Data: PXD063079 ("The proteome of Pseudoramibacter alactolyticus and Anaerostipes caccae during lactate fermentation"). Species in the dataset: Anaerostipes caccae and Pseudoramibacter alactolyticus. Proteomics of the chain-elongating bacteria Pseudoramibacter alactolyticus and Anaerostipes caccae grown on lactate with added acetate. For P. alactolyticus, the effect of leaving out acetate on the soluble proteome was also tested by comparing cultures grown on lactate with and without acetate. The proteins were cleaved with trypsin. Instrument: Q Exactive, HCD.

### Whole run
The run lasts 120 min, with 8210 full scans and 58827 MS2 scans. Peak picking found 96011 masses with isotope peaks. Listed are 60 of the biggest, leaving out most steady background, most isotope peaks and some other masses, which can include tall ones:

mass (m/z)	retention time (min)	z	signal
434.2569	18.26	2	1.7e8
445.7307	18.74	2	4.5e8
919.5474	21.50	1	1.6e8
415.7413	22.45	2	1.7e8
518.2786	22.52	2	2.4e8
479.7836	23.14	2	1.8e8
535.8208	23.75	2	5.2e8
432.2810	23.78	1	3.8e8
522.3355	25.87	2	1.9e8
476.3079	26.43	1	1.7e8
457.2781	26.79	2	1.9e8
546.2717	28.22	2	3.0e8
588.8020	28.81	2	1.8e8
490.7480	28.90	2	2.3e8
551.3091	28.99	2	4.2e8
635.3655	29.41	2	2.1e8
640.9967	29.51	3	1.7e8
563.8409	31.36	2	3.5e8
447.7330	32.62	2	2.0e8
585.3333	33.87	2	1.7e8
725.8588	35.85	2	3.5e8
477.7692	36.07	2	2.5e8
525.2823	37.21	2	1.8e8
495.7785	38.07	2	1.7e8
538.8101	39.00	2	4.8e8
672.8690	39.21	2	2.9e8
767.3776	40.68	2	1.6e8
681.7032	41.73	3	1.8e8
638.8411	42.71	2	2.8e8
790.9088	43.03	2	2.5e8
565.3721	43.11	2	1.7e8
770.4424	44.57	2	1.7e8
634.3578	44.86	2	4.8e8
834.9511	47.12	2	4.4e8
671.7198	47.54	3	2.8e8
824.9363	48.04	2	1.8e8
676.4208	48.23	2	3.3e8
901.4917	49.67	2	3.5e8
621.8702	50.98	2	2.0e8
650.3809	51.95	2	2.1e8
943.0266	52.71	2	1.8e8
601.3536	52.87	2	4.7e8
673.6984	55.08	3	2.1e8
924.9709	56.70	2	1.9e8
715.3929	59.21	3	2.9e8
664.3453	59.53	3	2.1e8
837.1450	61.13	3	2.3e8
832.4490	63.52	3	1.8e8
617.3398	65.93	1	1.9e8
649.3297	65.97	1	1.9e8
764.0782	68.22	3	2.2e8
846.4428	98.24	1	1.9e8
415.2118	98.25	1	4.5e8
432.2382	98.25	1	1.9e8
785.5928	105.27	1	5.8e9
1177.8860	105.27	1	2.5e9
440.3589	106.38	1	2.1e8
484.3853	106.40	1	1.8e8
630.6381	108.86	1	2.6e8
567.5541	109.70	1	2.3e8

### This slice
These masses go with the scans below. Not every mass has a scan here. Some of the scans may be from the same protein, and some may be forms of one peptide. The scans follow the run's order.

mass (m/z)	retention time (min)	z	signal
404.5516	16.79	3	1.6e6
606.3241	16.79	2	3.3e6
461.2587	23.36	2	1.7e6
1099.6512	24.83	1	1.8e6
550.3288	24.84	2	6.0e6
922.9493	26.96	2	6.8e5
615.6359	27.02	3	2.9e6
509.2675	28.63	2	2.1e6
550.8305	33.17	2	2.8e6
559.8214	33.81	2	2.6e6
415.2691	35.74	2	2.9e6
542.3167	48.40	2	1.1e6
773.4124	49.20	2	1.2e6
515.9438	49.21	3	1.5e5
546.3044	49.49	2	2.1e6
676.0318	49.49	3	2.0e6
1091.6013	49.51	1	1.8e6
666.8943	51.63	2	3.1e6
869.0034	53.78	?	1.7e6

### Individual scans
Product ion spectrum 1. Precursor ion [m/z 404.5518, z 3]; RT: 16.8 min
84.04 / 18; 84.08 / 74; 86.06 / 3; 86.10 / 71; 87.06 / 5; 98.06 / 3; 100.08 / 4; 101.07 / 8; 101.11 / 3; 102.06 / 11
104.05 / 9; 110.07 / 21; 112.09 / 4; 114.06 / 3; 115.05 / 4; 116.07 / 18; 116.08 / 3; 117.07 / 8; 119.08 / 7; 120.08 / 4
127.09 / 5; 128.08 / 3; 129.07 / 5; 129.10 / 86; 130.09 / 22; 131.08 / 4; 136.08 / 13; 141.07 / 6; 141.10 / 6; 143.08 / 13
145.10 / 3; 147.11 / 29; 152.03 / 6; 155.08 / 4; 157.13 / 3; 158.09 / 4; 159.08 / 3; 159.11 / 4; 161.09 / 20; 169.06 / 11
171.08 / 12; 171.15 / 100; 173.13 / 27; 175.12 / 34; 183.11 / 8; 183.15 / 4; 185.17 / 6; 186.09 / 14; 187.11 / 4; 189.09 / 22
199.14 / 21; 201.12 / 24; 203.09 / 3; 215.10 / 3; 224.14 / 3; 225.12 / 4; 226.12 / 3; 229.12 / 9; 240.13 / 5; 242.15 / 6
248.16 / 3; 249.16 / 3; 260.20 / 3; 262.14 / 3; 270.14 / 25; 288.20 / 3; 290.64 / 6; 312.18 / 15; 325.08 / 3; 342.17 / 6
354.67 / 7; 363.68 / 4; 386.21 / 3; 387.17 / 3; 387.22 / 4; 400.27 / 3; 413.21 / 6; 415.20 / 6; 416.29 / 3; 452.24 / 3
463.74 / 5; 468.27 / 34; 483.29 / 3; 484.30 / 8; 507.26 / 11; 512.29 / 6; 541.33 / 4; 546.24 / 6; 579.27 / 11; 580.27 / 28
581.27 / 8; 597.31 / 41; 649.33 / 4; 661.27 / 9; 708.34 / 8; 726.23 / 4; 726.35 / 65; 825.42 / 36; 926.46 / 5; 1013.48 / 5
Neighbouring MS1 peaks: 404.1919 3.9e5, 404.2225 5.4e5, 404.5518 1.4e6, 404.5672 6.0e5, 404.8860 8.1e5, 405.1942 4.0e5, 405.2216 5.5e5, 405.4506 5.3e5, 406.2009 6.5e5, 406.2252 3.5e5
Candidate peptides:
#1 VVSTVEEGVHR, probability 0.99
Explained peaks: 84.04 = imm. E-H2O, 102.06 = imm. E, 110.07 = imm. H, 112.09 = imm. R-NH3, 158.09 = y1-NH3, 171.15 = a2, 175.12 = y1, 199.14 = b2, 290.64 = y5-NH3++, 312.18 = y2, 354.67 = y6-H2O++, 363.68 = y6++, 387.22 = b4, 413.21 = y7++, 463.74 = y8++, 468.27 = y4, 507.26 = y9++, 580.27 = y5-NH3, 597.31 = y5, 708.34 = y6-H2O, 726.35 = y6, 825.42 = y7, 926.46 = y8, 1013.48 = y9

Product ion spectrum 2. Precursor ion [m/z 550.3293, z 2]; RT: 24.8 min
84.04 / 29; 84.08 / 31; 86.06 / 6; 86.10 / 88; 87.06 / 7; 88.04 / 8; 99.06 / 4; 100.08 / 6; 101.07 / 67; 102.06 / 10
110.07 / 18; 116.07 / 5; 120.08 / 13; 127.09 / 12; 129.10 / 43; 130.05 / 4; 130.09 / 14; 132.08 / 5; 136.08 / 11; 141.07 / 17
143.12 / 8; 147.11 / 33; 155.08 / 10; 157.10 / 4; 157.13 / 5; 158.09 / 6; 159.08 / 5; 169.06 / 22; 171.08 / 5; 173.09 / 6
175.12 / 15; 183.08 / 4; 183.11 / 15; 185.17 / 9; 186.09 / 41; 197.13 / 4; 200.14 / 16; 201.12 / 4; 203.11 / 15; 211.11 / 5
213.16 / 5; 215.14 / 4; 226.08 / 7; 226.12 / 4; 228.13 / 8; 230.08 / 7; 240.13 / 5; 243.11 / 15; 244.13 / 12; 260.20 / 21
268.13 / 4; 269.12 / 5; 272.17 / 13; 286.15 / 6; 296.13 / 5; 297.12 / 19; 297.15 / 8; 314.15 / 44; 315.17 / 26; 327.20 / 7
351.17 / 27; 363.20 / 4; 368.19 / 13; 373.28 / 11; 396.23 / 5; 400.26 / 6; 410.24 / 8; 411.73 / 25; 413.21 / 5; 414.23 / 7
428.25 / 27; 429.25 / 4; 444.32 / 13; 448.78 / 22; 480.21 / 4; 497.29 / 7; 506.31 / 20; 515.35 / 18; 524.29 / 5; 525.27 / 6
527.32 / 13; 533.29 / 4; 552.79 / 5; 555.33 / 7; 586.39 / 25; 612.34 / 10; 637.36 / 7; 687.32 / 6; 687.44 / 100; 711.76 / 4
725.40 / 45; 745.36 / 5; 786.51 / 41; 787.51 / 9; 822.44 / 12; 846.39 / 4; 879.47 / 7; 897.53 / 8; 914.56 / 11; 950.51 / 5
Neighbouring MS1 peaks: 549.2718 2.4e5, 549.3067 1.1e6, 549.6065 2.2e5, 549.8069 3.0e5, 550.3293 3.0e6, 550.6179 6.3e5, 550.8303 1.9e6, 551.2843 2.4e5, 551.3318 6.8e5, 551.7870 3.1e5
Candidate peptides:
#1 ANQVTAAAIIK, probability 0.99
Explained peaks: 84.04 = imm. Q-NH3, 84.08 = imm. K-NH3, 86.10 = imm. L/I, 87.06 = imm. N, 101.07 = imm. Q, 129.10 = y1-H2O, 130.09 = y1-NH3, 147.11 = y1, 158.09 = a2, 169.06 = b2-NH3, 186.09 = b2, 226.12 = int. TAA-H2O, 244.13 = int. TAA, 260.20 = y2, 286.15 = a3, 296.13 = b3-H2O, 297.12 = b3-NH3, 314.15 = b3, 315.17 = int. TAAA, 327.20 = int. AAAI, 373.28 = y3, 413.21 = b4, 444.32 = y4, 448.78 = y9-H2O++, 515.35 = y5, 586.39 = y6, 687.44 = y7, 786.51 = y8

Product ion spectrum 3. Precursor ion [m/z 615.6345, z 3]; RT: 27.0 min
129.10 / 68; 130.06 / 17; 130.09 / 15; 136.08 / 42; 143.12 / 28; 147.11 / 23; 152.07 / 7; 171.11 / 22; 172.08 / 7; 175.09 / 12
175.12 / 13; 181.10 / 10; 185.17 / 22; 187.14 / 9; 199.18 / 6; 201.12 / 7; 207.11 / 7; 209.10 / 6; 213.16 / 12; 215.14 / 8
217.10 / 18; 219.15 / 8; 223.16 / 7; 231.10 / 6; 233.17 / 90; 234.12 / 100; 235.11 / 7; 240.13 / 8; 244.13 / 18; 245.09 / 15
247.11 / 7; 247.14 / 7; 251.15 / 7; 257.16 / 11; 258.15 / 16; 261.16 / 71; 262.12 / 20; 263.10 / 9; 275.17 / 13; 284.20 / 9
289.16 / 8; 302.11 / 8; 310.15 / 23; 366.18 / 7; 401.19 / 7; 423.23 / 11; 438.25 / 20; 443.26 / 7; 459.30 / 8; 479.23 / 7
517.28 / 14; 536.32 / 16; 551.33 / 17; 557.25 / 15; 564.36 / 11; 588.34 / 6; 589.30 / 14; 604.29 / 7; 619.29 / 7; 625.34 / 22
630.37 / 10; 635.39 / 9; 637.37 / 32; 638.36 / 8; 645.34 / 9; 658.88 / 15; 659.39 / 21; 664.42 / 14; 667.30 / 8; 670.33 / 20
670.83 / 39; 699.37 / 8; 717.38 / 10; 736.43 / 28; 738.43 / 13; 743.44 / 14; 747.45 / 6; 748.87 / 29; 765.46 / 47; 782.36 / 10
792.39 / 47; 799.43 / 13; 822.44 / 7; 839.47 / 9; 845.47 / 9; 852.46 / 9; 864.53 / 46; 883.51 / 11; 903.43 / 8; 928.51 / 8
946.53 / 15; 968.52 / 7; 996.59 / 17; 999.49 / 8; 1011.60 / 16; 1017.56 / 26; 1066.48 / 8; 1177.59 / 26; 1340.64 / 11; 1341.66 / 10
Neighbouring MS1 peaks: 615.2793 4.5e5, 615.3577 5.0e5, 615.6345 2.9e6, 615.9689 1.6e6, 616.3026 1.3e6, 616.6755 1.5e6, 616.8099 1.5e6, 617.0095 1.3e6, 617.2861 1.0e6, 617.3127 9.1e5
Candidate peptides:
#1 NFSGVYC(+57.02)ATKEEALQK, probability 0.99
Explained peaks: 129.10 = y1-H2O, 130.09 = y1-NH3, 136.08 = imm. Y, 147.11 = y1, 234.12 = a2, 244.13 = int. SGV, 245.09 = b2-NH3, 257.16 = y2-H2O, 258.15 = y2-NH3, 262.12 = b2, 275.17 = y2, 423.23 = y7++, 459.30 = y4, 588.34 = y5, 589.30 = y10++, 670.83 = y11++, 699.37 = y6-H2O, 717.38 = y6, 748.87 = y13++, 792.39 = y14++, 845.47 = y7, 928.51 = y8-H2O, 946.53 = y8, 1017.56 = y9, 1177.59 = y10, 1340.64 = y11

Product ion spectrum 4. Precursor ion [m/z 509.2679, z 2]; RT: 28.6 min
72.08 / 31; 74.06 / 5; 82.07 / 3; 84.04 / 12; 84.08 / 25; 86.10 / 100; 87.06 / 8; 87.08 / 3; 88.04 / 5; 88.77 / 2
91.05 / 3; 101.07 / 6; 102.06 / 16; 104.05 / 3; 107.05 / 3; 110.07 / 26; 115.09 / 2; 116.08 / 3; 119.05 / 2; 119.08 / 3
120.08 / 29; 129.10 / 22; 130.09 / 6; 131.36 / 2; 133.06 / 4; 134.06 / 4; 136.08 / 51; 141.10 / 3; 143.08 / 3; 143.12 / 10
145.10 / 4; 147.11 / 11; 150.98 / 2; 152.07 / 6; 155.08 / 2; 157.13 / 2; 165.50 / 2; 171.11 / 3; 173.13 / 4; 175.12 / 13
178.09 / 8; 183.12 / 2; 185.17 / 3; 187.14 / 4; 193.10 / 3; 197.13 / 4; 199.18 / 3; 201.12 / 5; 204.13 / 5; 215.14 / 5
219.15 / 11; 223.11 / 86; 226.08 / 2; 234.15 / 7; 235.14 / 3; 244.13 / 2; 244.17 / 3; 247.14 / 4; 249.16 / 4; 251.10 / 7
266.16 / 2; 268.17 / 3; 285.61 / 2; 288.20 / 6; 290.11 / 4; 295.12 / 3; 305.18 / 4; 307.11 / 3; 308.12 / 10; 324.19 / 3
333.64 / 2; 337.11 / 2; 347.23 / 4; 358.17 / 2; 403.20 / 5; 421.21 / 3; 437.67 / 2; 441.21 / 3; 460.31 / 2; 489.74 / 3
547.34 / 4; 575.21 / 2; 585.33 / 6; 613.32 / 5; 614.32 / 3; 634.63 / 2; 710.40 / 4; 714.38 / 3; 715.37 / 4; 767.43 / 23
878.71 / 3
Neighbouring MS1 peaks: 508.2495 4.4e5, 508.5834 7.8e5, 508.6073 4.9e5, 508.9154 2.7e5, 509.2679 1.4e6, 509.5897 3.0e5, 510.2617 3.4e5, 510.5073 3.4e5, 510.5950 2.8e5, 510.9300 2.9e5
Candidate peptides:
#1 SYGYSLLSK, probability 0.99
Explained peaks: 84.08 = imm. K-NH3, 86.10 = imm. L/I, 129.10 = y1-H2O, 130.09 = y1-NH3, 136.08 = imm. Y, 147.11 = y1, 173.13 = int. SL-CO, 201.12 = int. SL, 223.11 = a2, 234.15 = y2, 251.10 = b2, 290.11 = b3-H2O, 308.12 = b3, 347.23 = y3, 421.21 = int. GYSL, 460.31 = y4, 547.34 = y5, 710.40 = y6, 767.43 = y7

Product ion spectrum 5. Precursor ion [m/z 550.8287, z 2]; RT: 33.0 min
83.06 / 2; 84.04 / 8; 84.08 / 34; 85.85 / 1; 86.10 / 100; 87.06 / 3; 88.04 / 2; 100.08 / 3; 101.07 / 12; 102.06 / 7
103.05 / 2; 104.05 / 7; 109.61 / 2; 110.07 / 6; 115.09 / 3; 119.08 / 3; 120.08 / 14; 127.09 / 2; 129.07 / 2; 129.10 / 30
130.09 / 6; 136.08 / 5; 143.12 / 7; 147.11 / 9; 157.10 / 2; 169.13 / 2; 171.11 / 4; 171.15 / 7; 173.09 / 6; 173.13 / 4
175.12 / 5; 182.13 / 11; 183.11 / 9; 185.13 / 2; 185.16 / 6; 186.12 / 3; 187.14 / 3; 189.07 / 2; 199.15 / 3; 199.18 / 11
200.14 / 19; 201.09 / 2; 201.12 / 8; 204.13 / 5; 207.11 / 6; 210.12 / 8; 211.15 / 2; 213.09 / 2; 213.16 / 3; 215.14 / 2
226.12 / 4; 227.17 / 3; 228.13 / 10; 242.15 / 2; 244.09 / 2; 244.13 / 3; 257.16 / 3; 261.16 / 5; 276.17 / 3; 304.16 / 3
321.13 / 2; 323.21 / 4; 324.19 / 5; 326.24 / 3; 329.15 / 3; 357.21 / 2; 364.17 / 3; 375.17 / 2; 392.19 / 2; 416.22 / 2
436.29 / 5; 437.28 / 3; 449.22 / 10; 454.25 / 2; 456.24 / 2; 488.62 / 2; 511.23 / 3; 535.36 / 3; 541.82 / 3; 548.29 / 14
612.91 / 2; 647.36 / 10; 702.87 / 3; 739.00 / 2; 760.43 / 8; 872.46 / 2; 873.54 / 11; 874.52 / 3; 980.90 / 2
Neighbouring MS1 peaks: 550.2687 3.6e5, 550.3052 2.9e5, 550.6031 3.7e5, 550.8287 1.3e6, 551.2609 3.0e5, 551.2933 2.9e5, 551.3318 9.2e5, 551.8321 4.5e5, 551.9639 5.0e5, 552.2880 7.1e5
Candidate peptides:
#1 QVILVVGMNK, probability 0.99
Explained peaks: 84.04 = imm. Q-NH3, 84.08 = imm. K-NH3, 86.10 = imm. L/I, 87.06 = imm. N, 101.07 = a1, 104.05 = imm. M, 129.10 = y1-H2O, 130.09 = y1-NH3, 147.11 = y1, 157.10 = int. VG, 171.15 = int. VV-CO, 185.16 = int. VI-CO, 189.07 = int. GM, 199.15 = int. VV, 199.18 = int. IL-CO, 200.14 = a2, 210.12 = b2-H2O, 213.16 = int. VI, 227.17 = int. IL, 228.13 = b2, 244.13 = y2-NH3, 261.16 = y2, 323.21 = b3-H2O, 324.19 = b3-NH3, 326.24 = int. VIL, 375.17 = y3-NH3, 392.19 = y3, 436.29 = b4-H2O, 437.28 = b4-NH3, 449.22 = y4, 535.36 = b5-H2O, 541.82 = precursor-H2O++, 548.29 = y5, 647.36 = y6, 760.43 = y7, 873.54 = y8

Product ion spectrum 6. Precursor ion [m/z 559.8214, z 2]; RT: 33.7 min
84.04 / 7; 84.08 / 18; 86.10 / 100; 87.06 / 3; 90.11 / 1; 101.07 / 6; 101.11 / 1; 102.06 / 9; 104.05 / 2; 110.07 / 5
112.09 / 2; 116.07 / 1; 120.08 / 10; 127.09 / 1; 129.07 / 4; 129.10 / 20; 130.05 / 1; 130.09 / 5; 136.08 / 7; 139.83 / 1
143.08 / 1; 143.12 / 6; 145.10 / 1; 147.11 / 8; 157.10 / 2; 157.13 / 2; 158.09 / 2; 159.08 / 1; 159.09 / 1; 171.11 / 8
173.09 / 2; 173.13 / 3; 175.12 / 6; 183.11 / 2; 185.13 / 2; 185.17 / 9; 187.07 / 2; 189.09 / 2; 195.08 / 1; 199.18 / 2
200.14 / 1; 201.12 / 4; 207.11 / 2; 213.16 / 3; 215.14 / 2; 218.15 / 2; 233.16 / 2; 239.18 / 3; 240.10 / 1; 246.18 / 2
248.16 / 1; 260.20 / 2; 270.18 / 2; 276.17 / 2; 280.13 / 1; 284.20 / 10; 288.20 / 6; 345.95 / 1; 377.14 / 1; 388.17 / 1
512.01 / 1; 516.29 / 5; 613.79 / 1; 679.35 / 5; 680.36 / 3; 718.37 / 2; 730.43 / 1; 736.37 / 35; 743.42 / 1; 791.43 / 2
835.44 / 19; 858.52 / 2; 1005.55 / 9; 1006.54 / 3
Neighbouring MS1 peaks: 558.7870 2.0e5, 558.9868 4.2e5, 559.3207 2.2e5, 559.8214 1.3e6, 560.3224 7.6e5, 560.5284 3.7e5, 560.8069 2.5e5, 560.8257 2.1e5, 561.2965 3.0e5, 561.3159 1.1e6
Candidate peptides:
#1 IGIVGYGNLGR, probability 0.99
Explained peaks: 86.10 = imm. L/I, 87.06 = imm. N, 112.09 = imm. R-NH3, 129.10 = int. VG-CO, 136.08 = imm. Y, 143.12 = a2, 157.10 = int. VG, 158.09 = y1-NH3, 171.11 = b2, 175.12 = y1, 185.17 = int. IV-CO, 213.16 = int. IV, 270.18 = int. GIV, 284.20 = b3, 516.29 = y5, 679.35 = y6, 736.37 = y7, 835.44 = y8, 1005.55 = y10

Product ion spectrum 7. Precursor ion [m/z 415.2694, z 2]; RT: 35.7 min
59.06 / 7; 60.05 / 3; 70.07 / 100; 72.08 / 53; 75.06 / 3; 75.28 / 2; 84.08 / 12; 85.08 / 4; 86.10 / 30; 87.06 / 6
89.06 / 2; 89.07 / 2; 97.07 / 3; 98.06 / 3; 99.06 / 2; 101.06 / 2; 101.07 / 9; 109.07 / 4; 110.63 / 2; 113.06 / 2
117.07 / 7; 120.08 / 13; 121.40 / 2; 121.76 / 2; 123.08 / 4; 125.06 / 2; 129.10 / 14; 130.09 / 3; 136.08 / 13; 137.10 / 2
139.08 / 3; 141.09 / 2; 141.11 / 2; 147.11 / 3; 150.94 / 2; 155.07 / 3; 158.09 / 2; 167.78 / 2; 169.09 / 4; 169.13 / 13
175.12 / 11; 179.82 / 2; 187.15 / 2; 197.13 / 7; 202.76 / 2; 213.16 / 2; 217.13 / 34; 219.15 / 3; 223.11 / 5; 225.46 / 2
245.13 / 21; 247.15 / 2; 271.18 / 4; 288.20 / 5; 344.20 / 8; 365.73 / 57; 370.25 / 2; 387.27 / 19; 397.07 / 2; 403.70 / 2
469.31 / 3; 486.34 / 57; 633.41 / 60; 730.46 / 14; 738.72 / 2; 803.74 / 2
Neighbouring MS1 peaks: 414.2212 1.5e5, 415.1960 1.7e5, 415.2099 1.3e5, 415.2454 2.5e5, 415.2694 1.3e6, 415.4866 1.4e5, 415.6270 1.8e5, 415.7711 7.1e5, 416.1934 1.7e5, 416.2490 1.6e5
Candidate peptides:
#1 VPFVVLR, probability 0.99
Explained peaks: 70.07 = imm. P, 72.08 = imm. V, 86.10 = imm. L/I, 120.08 = imm. F, 158.09 = y1-NH3, 169.13 = a2, 175.12 = y1, 197.13 = b2, 213.16 = int. VL, 217.13 = int. PF-CO, 219.15 = int. FV-CO, 245.13 = int. PF, 247.15 = int. FV, 271.18 = y2-NH3, 288.20 = y2, 344.20 = b3, 365.73 = y6++, 370.25 = y3-NH3, 387.27 = y3, 469.31 = y4-NH3, 486.34 = y4, 633.41 = y5, 730.46 = y6

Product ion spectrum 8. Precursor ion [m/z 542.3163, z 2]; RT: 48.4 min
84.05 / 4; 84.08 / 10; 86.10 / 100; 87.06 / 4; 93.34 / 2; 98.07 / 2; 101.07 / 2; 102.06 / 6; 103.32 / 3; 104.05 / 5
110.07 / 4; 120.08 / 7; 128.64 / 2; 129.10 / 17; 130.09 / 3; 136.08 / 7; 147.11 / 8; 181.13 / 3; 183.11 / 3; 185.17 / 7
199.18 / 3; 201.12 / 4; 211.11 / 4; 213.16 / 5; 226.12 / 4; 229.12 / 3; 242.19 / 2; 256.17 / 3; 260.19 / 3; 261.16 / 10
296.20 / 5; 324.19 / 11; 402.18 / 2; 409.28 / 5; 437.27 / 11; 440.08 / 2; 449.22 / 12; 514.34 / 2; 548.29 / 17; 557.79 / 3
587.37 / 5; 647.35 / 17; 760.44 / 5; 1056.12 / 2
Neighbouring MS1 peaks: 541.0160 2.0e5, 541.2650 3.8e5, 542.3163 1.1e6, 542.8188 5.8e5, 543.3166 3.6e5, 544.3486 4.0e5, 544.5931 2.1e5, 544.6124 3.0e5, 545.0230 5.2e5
Relative to scan 5, the neutral mass is about 17.02 Da lighter. Shared peaks include scan 5's y1, y2, y4, y5, y6 and y7. Moved by the same mass: that scan's b2 to 211.11.
Candidate peptides:
#1 (-17.03)-QVILVVGMNK, probability 0.99
Explained peaks: 84.05 = a1, 84.08 = imm. K-NH3, 86.10 = imm. L/I, 87.06 = imm. N, 101.07 = imm. Q, 104.05 = imm. M, 129.10 = y1-H2O, 130.09 = y1-NH3, 147.11 = y1, 183.11 = a2, 185.17 = int. VI-CO, 211.11 = b2, 213.16 = int. VI, 256.17 = int. VVG, 261.16 = y2, 296.20 = a3, 324.19 = b3, 402.18 = int. VGMN, 409.28 = a4, 437.27 = b4, 449.22 = y4, 548.29 = y5, 647.35 = y6, 760.44 = y7

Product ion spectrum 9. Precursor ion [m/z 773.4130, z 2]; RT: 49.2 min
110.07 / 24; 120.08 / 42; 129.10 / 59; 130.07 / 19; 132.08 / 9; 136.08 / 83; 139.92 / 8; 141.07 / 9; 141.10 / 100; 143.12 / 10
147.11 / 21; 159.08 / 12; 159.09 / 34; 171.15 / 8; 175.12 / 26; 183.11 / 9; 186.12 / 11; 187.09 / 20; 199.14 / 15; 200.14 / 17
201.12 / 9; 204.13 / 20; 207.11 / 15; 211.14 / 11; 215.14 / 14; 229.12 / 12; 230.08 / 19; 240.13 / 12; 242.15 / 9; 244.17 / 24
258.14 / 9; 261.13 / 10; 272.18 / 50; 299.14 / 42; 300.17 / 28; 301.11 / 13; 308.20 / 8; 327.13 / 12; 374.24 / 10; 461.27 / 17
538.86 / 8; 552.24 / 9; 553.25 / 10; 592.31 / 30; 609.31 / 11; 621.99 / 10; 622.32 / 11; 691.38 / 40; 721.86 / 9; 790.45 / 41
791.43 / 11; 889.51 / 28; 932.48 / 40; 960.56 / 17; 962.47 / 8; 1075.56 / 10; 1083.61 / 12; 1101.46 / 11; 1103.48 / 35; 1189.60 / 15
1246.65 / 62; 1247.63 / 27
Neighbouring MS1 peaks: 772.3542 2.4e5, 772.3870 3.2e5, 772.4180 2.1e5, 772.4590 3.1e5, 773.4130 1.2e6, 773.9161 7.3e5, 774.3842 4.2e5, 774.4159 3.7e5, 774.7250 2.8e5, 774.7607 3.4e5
Candidate peptides:
#1 LWGNDAVVVMSGIGK, probability 0.99
Explained peaks: 129.10 = y1-H2O, 147.11 = y1, 159.09 = imm. W, 186.12 = y2-H2O, 204.13 = y2, 240.13 = int. SGI-H2O, 258.14 = int. SGI, 272.18 = a2, 300.17 = b2, 301.11 = int. NDA, 374.24 = y4, 461.27 = y5, 592.31 = y6, 691.38 = y7, 790.45 = y8, 960.56 = y10, 1246.65 = y13

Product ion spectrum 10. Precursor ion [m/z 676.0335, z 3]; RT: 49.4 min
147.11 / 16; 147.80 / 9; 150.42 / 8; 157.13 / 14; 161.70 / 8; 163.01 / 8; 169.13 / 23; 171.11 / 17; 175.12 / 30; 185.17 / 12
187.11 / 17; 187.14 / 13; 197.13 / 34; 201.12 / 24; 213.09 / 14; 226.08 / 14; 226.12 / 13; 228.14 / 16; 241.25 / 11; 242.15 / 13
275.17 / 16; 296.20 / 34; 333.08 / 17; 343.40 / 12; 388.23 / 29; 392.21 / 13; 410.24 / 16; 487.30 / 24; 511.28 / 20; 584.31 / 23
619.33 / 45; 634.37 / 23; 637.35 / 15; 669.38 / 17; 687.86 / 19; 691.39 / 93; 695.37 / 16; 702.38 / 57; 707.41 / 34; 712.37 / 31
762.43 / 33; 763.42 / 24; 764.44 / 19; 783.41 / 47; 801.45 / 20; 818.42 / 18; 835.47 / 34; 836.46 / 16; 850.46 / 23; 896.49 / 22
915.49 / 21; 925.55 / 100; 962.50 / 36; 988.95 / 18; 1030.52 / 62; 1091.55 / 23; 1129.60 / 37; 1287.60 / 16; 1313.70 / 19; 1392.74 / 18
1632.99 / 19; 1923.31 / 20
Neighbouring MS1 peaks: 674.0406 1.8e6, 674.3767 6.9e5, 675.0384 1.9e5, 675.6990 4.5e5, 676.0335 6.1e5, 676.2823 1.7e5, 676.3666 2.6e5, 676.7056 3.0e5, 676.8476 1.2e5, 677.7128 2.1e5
Candidate peptides:
#1 NKNQVQAIVDNVQDALQK at M+1, probability 0.99
Explained peaks: 147.11 = y1, 226.12 = b2-NH3, 275.17 = y2, 392.21 = b7++, 584.31 = b5, 702.38 = y6, 712.37 = b6, 783.41 = b7, 801.45 = y7, 896.49 = b8, 915.49 = y8, 1030.52 = y9, 1129.60 = y10, 1313.70 = y12

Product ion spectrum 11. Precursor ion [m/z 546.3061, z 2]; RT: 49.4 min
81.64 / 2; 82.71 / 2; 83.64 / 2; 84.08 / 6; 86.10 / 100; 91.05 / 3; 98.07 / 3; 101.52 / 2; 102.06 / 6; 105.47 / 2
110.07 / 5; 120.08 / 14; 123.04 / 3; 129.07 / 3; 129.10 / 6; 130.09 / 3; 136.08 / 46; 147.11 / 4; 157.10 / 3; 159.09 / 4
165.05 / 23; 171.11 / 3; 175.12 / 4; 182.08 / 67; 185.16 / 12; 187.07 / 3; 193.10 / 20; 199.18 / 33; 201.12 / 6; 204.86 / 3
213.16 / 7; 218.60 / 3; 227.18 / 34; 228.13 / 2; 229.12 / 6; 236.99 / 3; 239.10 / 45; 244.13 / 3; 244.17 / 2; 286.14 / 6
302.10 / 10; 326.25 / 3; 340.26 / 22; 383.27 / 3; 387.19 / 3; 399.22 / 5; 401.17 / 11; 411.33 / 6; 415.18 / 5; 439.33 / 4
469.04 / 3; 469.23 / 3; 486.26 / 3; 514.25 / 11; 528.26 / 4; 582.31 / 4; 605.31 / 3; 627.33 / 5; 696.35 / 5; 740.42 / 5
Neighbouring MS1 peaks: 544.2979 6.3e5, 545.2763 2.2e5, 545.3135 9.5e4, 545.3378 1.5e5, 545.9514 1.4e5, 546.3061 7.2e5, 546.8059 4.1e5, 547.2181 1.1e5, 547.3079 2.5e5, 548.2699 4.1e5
Candidate peptides:
#1 IILVGEDLGY, probability 0.98
Explained peaks: 86.10 = imm. L/I, 102.06 = imm. E, 129.10 = int. VG-CO, 136.08 = imm. Y, 157.10 = int. VG, 171.11 = int. LG, 182.08 = y1, 185.16 = int. LV-CO, 187.07 = int. GE, 199.18 = a2, 201.12 = int. DL-CO, 213.16 = int. LV, 227.18 = b2, 229.12 = int. DL, 239.10 = y2, 286.14 = int. VGE, 302.10 = int. GED, 326.25 = int. ILV, 340.26 = b3, 383.27 = int. ILVG, 399.22 = int. LVGE, 401.17 = int. VGED, 411.33 = a4, 415.18 = int. GEDL, 439.33 = b4, 740.42 = b7

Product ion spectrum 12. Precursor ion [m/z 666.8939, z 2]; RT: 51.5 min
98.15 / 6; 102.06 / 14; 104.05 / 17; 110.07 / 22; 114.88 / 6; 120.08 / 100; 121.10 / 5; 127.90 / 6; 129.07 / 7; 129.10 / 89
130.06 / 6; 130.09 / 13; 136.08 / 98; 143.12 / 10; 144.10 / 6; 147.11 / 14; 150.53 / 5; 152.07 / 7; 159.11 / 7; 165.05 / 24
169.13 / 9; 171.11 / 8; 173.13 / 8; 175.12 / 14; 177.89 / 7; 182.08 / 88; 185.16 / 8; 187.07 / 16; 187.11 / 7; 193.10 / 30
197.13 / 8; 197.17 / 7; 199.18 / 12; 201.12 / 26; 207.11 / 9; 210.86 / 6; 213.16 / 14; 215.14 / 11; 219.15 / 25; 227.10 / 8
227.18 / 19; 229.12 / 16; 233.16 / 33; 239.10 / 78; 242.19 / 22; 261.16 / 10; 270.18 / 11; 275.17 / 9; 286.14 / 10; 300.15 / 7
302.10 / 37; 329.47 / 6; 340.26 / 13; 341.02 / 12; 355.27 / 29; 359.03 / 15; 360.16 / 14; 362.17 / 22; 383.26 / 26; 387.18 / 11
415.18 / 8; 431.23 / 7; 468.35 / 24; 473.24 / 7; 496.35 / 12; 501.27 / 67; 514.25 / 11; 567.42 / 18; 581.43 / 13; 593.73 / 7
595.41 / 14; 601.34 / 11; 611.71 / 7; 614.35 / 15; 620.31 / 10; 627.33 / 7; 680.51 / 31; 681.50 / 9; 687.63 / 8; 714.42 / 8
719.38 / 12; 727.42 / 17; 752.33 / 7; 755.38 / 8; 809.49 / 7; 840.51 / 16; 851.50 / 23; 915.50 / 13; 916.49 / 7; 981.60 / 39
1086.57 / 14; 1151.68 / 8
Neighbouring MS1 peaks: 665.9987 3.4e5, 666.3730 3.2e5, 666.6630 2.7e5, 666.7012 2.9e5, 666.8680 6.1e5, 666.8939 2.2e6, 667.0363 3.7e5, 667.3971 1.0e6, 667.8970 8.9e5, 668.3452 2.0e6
Relative to scan 11, the neutral mass is about 241.18 Da heavier. The peaks in common include that scan's y1 and y2. Shifted by that mass: that scan's b2 to 468.35 (b4 here), b3 to 581.43 (b5 here), b4 to 680.51 (b6 here), b7 to 981.60 (b9 here).
Candidate peptides:
#1 IKIILVGEDLGY, probability 0.99
Explained peaks: 102.06 = imm. E, 136.08 = imm. Y, 182.08 = y1, 239.10 = y2, 242.19 = b2, 270.18 = int. LVG, 286.14 = int. VGE, 302.10 = int. GED, 340.26 = int. IIL, 355.27 = b3, 383.26 = int. ILVG, 415.18 = int. GEDL, 468.35 = b4, 581.43 = b5, 601.34 = y11-H2O++, 680.51 = b6, 981.60 = b9
Probably co-isolated: VFDMLLIPEGAK, charge 2, m/z 666.87; its peaks: 147.11 = y1, 275.17 = y3, 362.17 = b3, 501.27 = y5, 614.35 = y6, 719.38 = b6

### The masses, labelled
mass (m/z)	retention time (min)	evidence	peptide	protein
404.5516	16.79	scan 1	VVSTVEEGVHR	LUD domain-containing protein (B0MCR9)
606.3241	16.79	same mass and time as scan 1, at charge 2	VVSTVEEGVHR	LUD domain-containing protein (B0MCR9)
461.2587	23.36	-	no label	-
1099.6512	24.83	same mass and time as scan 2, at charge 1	ANQVTAAAIIK	LUD domain-containing protein (B0MCR9)
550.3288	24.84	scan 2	ANQVTAAAIIK	LUD domain-containing protein (B0MCR9)
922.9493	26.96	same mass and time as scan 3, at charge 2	NFSGVYC(+57.02)ATKEEALQK	LUD domain-containing protein (B0MCR9)
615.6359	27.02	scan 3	NFSGVYC(+57.02)ATKEEALQK	LUD domain-containing protein (B0MCR9)
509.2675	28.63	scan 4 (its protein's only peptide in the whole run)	SYGYSLLSK	HTH OST-type domain-containing protein (B0MCW2) (rests on one peptide)
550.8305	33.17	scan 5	QVILVVGMNK	LUD domain-containing protein (B0MCR9)
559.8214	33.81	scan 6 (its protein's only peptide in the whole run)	IGIVGYGNLGR	Meso-diaminopimelate D-dehydrogenase (E6MJR8) (rests on one peptide)
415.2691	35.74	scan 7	VPFVVLR	mtnN
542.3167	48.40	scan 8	(-17.03)-QVILVVGMNK	LUD domain-containing protein (B0MCR9)
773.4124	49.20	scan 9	LWGNDAVVVMSGIGK	mtnN
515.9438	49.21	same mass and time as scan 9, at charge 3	LWGNDAVVVMSGIGK	mtnN
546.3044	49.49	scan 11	IILVGEDLGY	LUD domain-containing protein (B0MCR9)
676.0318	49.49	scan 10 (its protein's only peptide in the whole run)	NKNQVQAIVDNVQDALQK at M+1	rsfS (rests on one peptide)
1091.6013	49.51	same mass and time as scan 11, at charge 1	IILVGEDLGY	LUD domain-containing protein (B0MCR9)
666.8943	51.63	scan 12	IKIILVGEDLGY	LUD domain-containing protein (B0MCR9)
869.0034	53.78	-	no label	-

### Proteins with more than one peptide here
- Scans 1, 2, 3, 5, 8, 11 and 12: 6 peptides of LUD domain-containing protein (ANACAC_01361, B0MCR9, Anaerostipes caccae). These scans cover residues 6-16, 22-37, 130-150 and 200-211 of its 211 residues.
- Scans 7 and 9: 2 peptides of adenosylhomocysteine nucleosidase (mtnN, B0MH82, Anaerostipes caccae). These scans cover residues 38-52 and 189-195 of its 238 residues.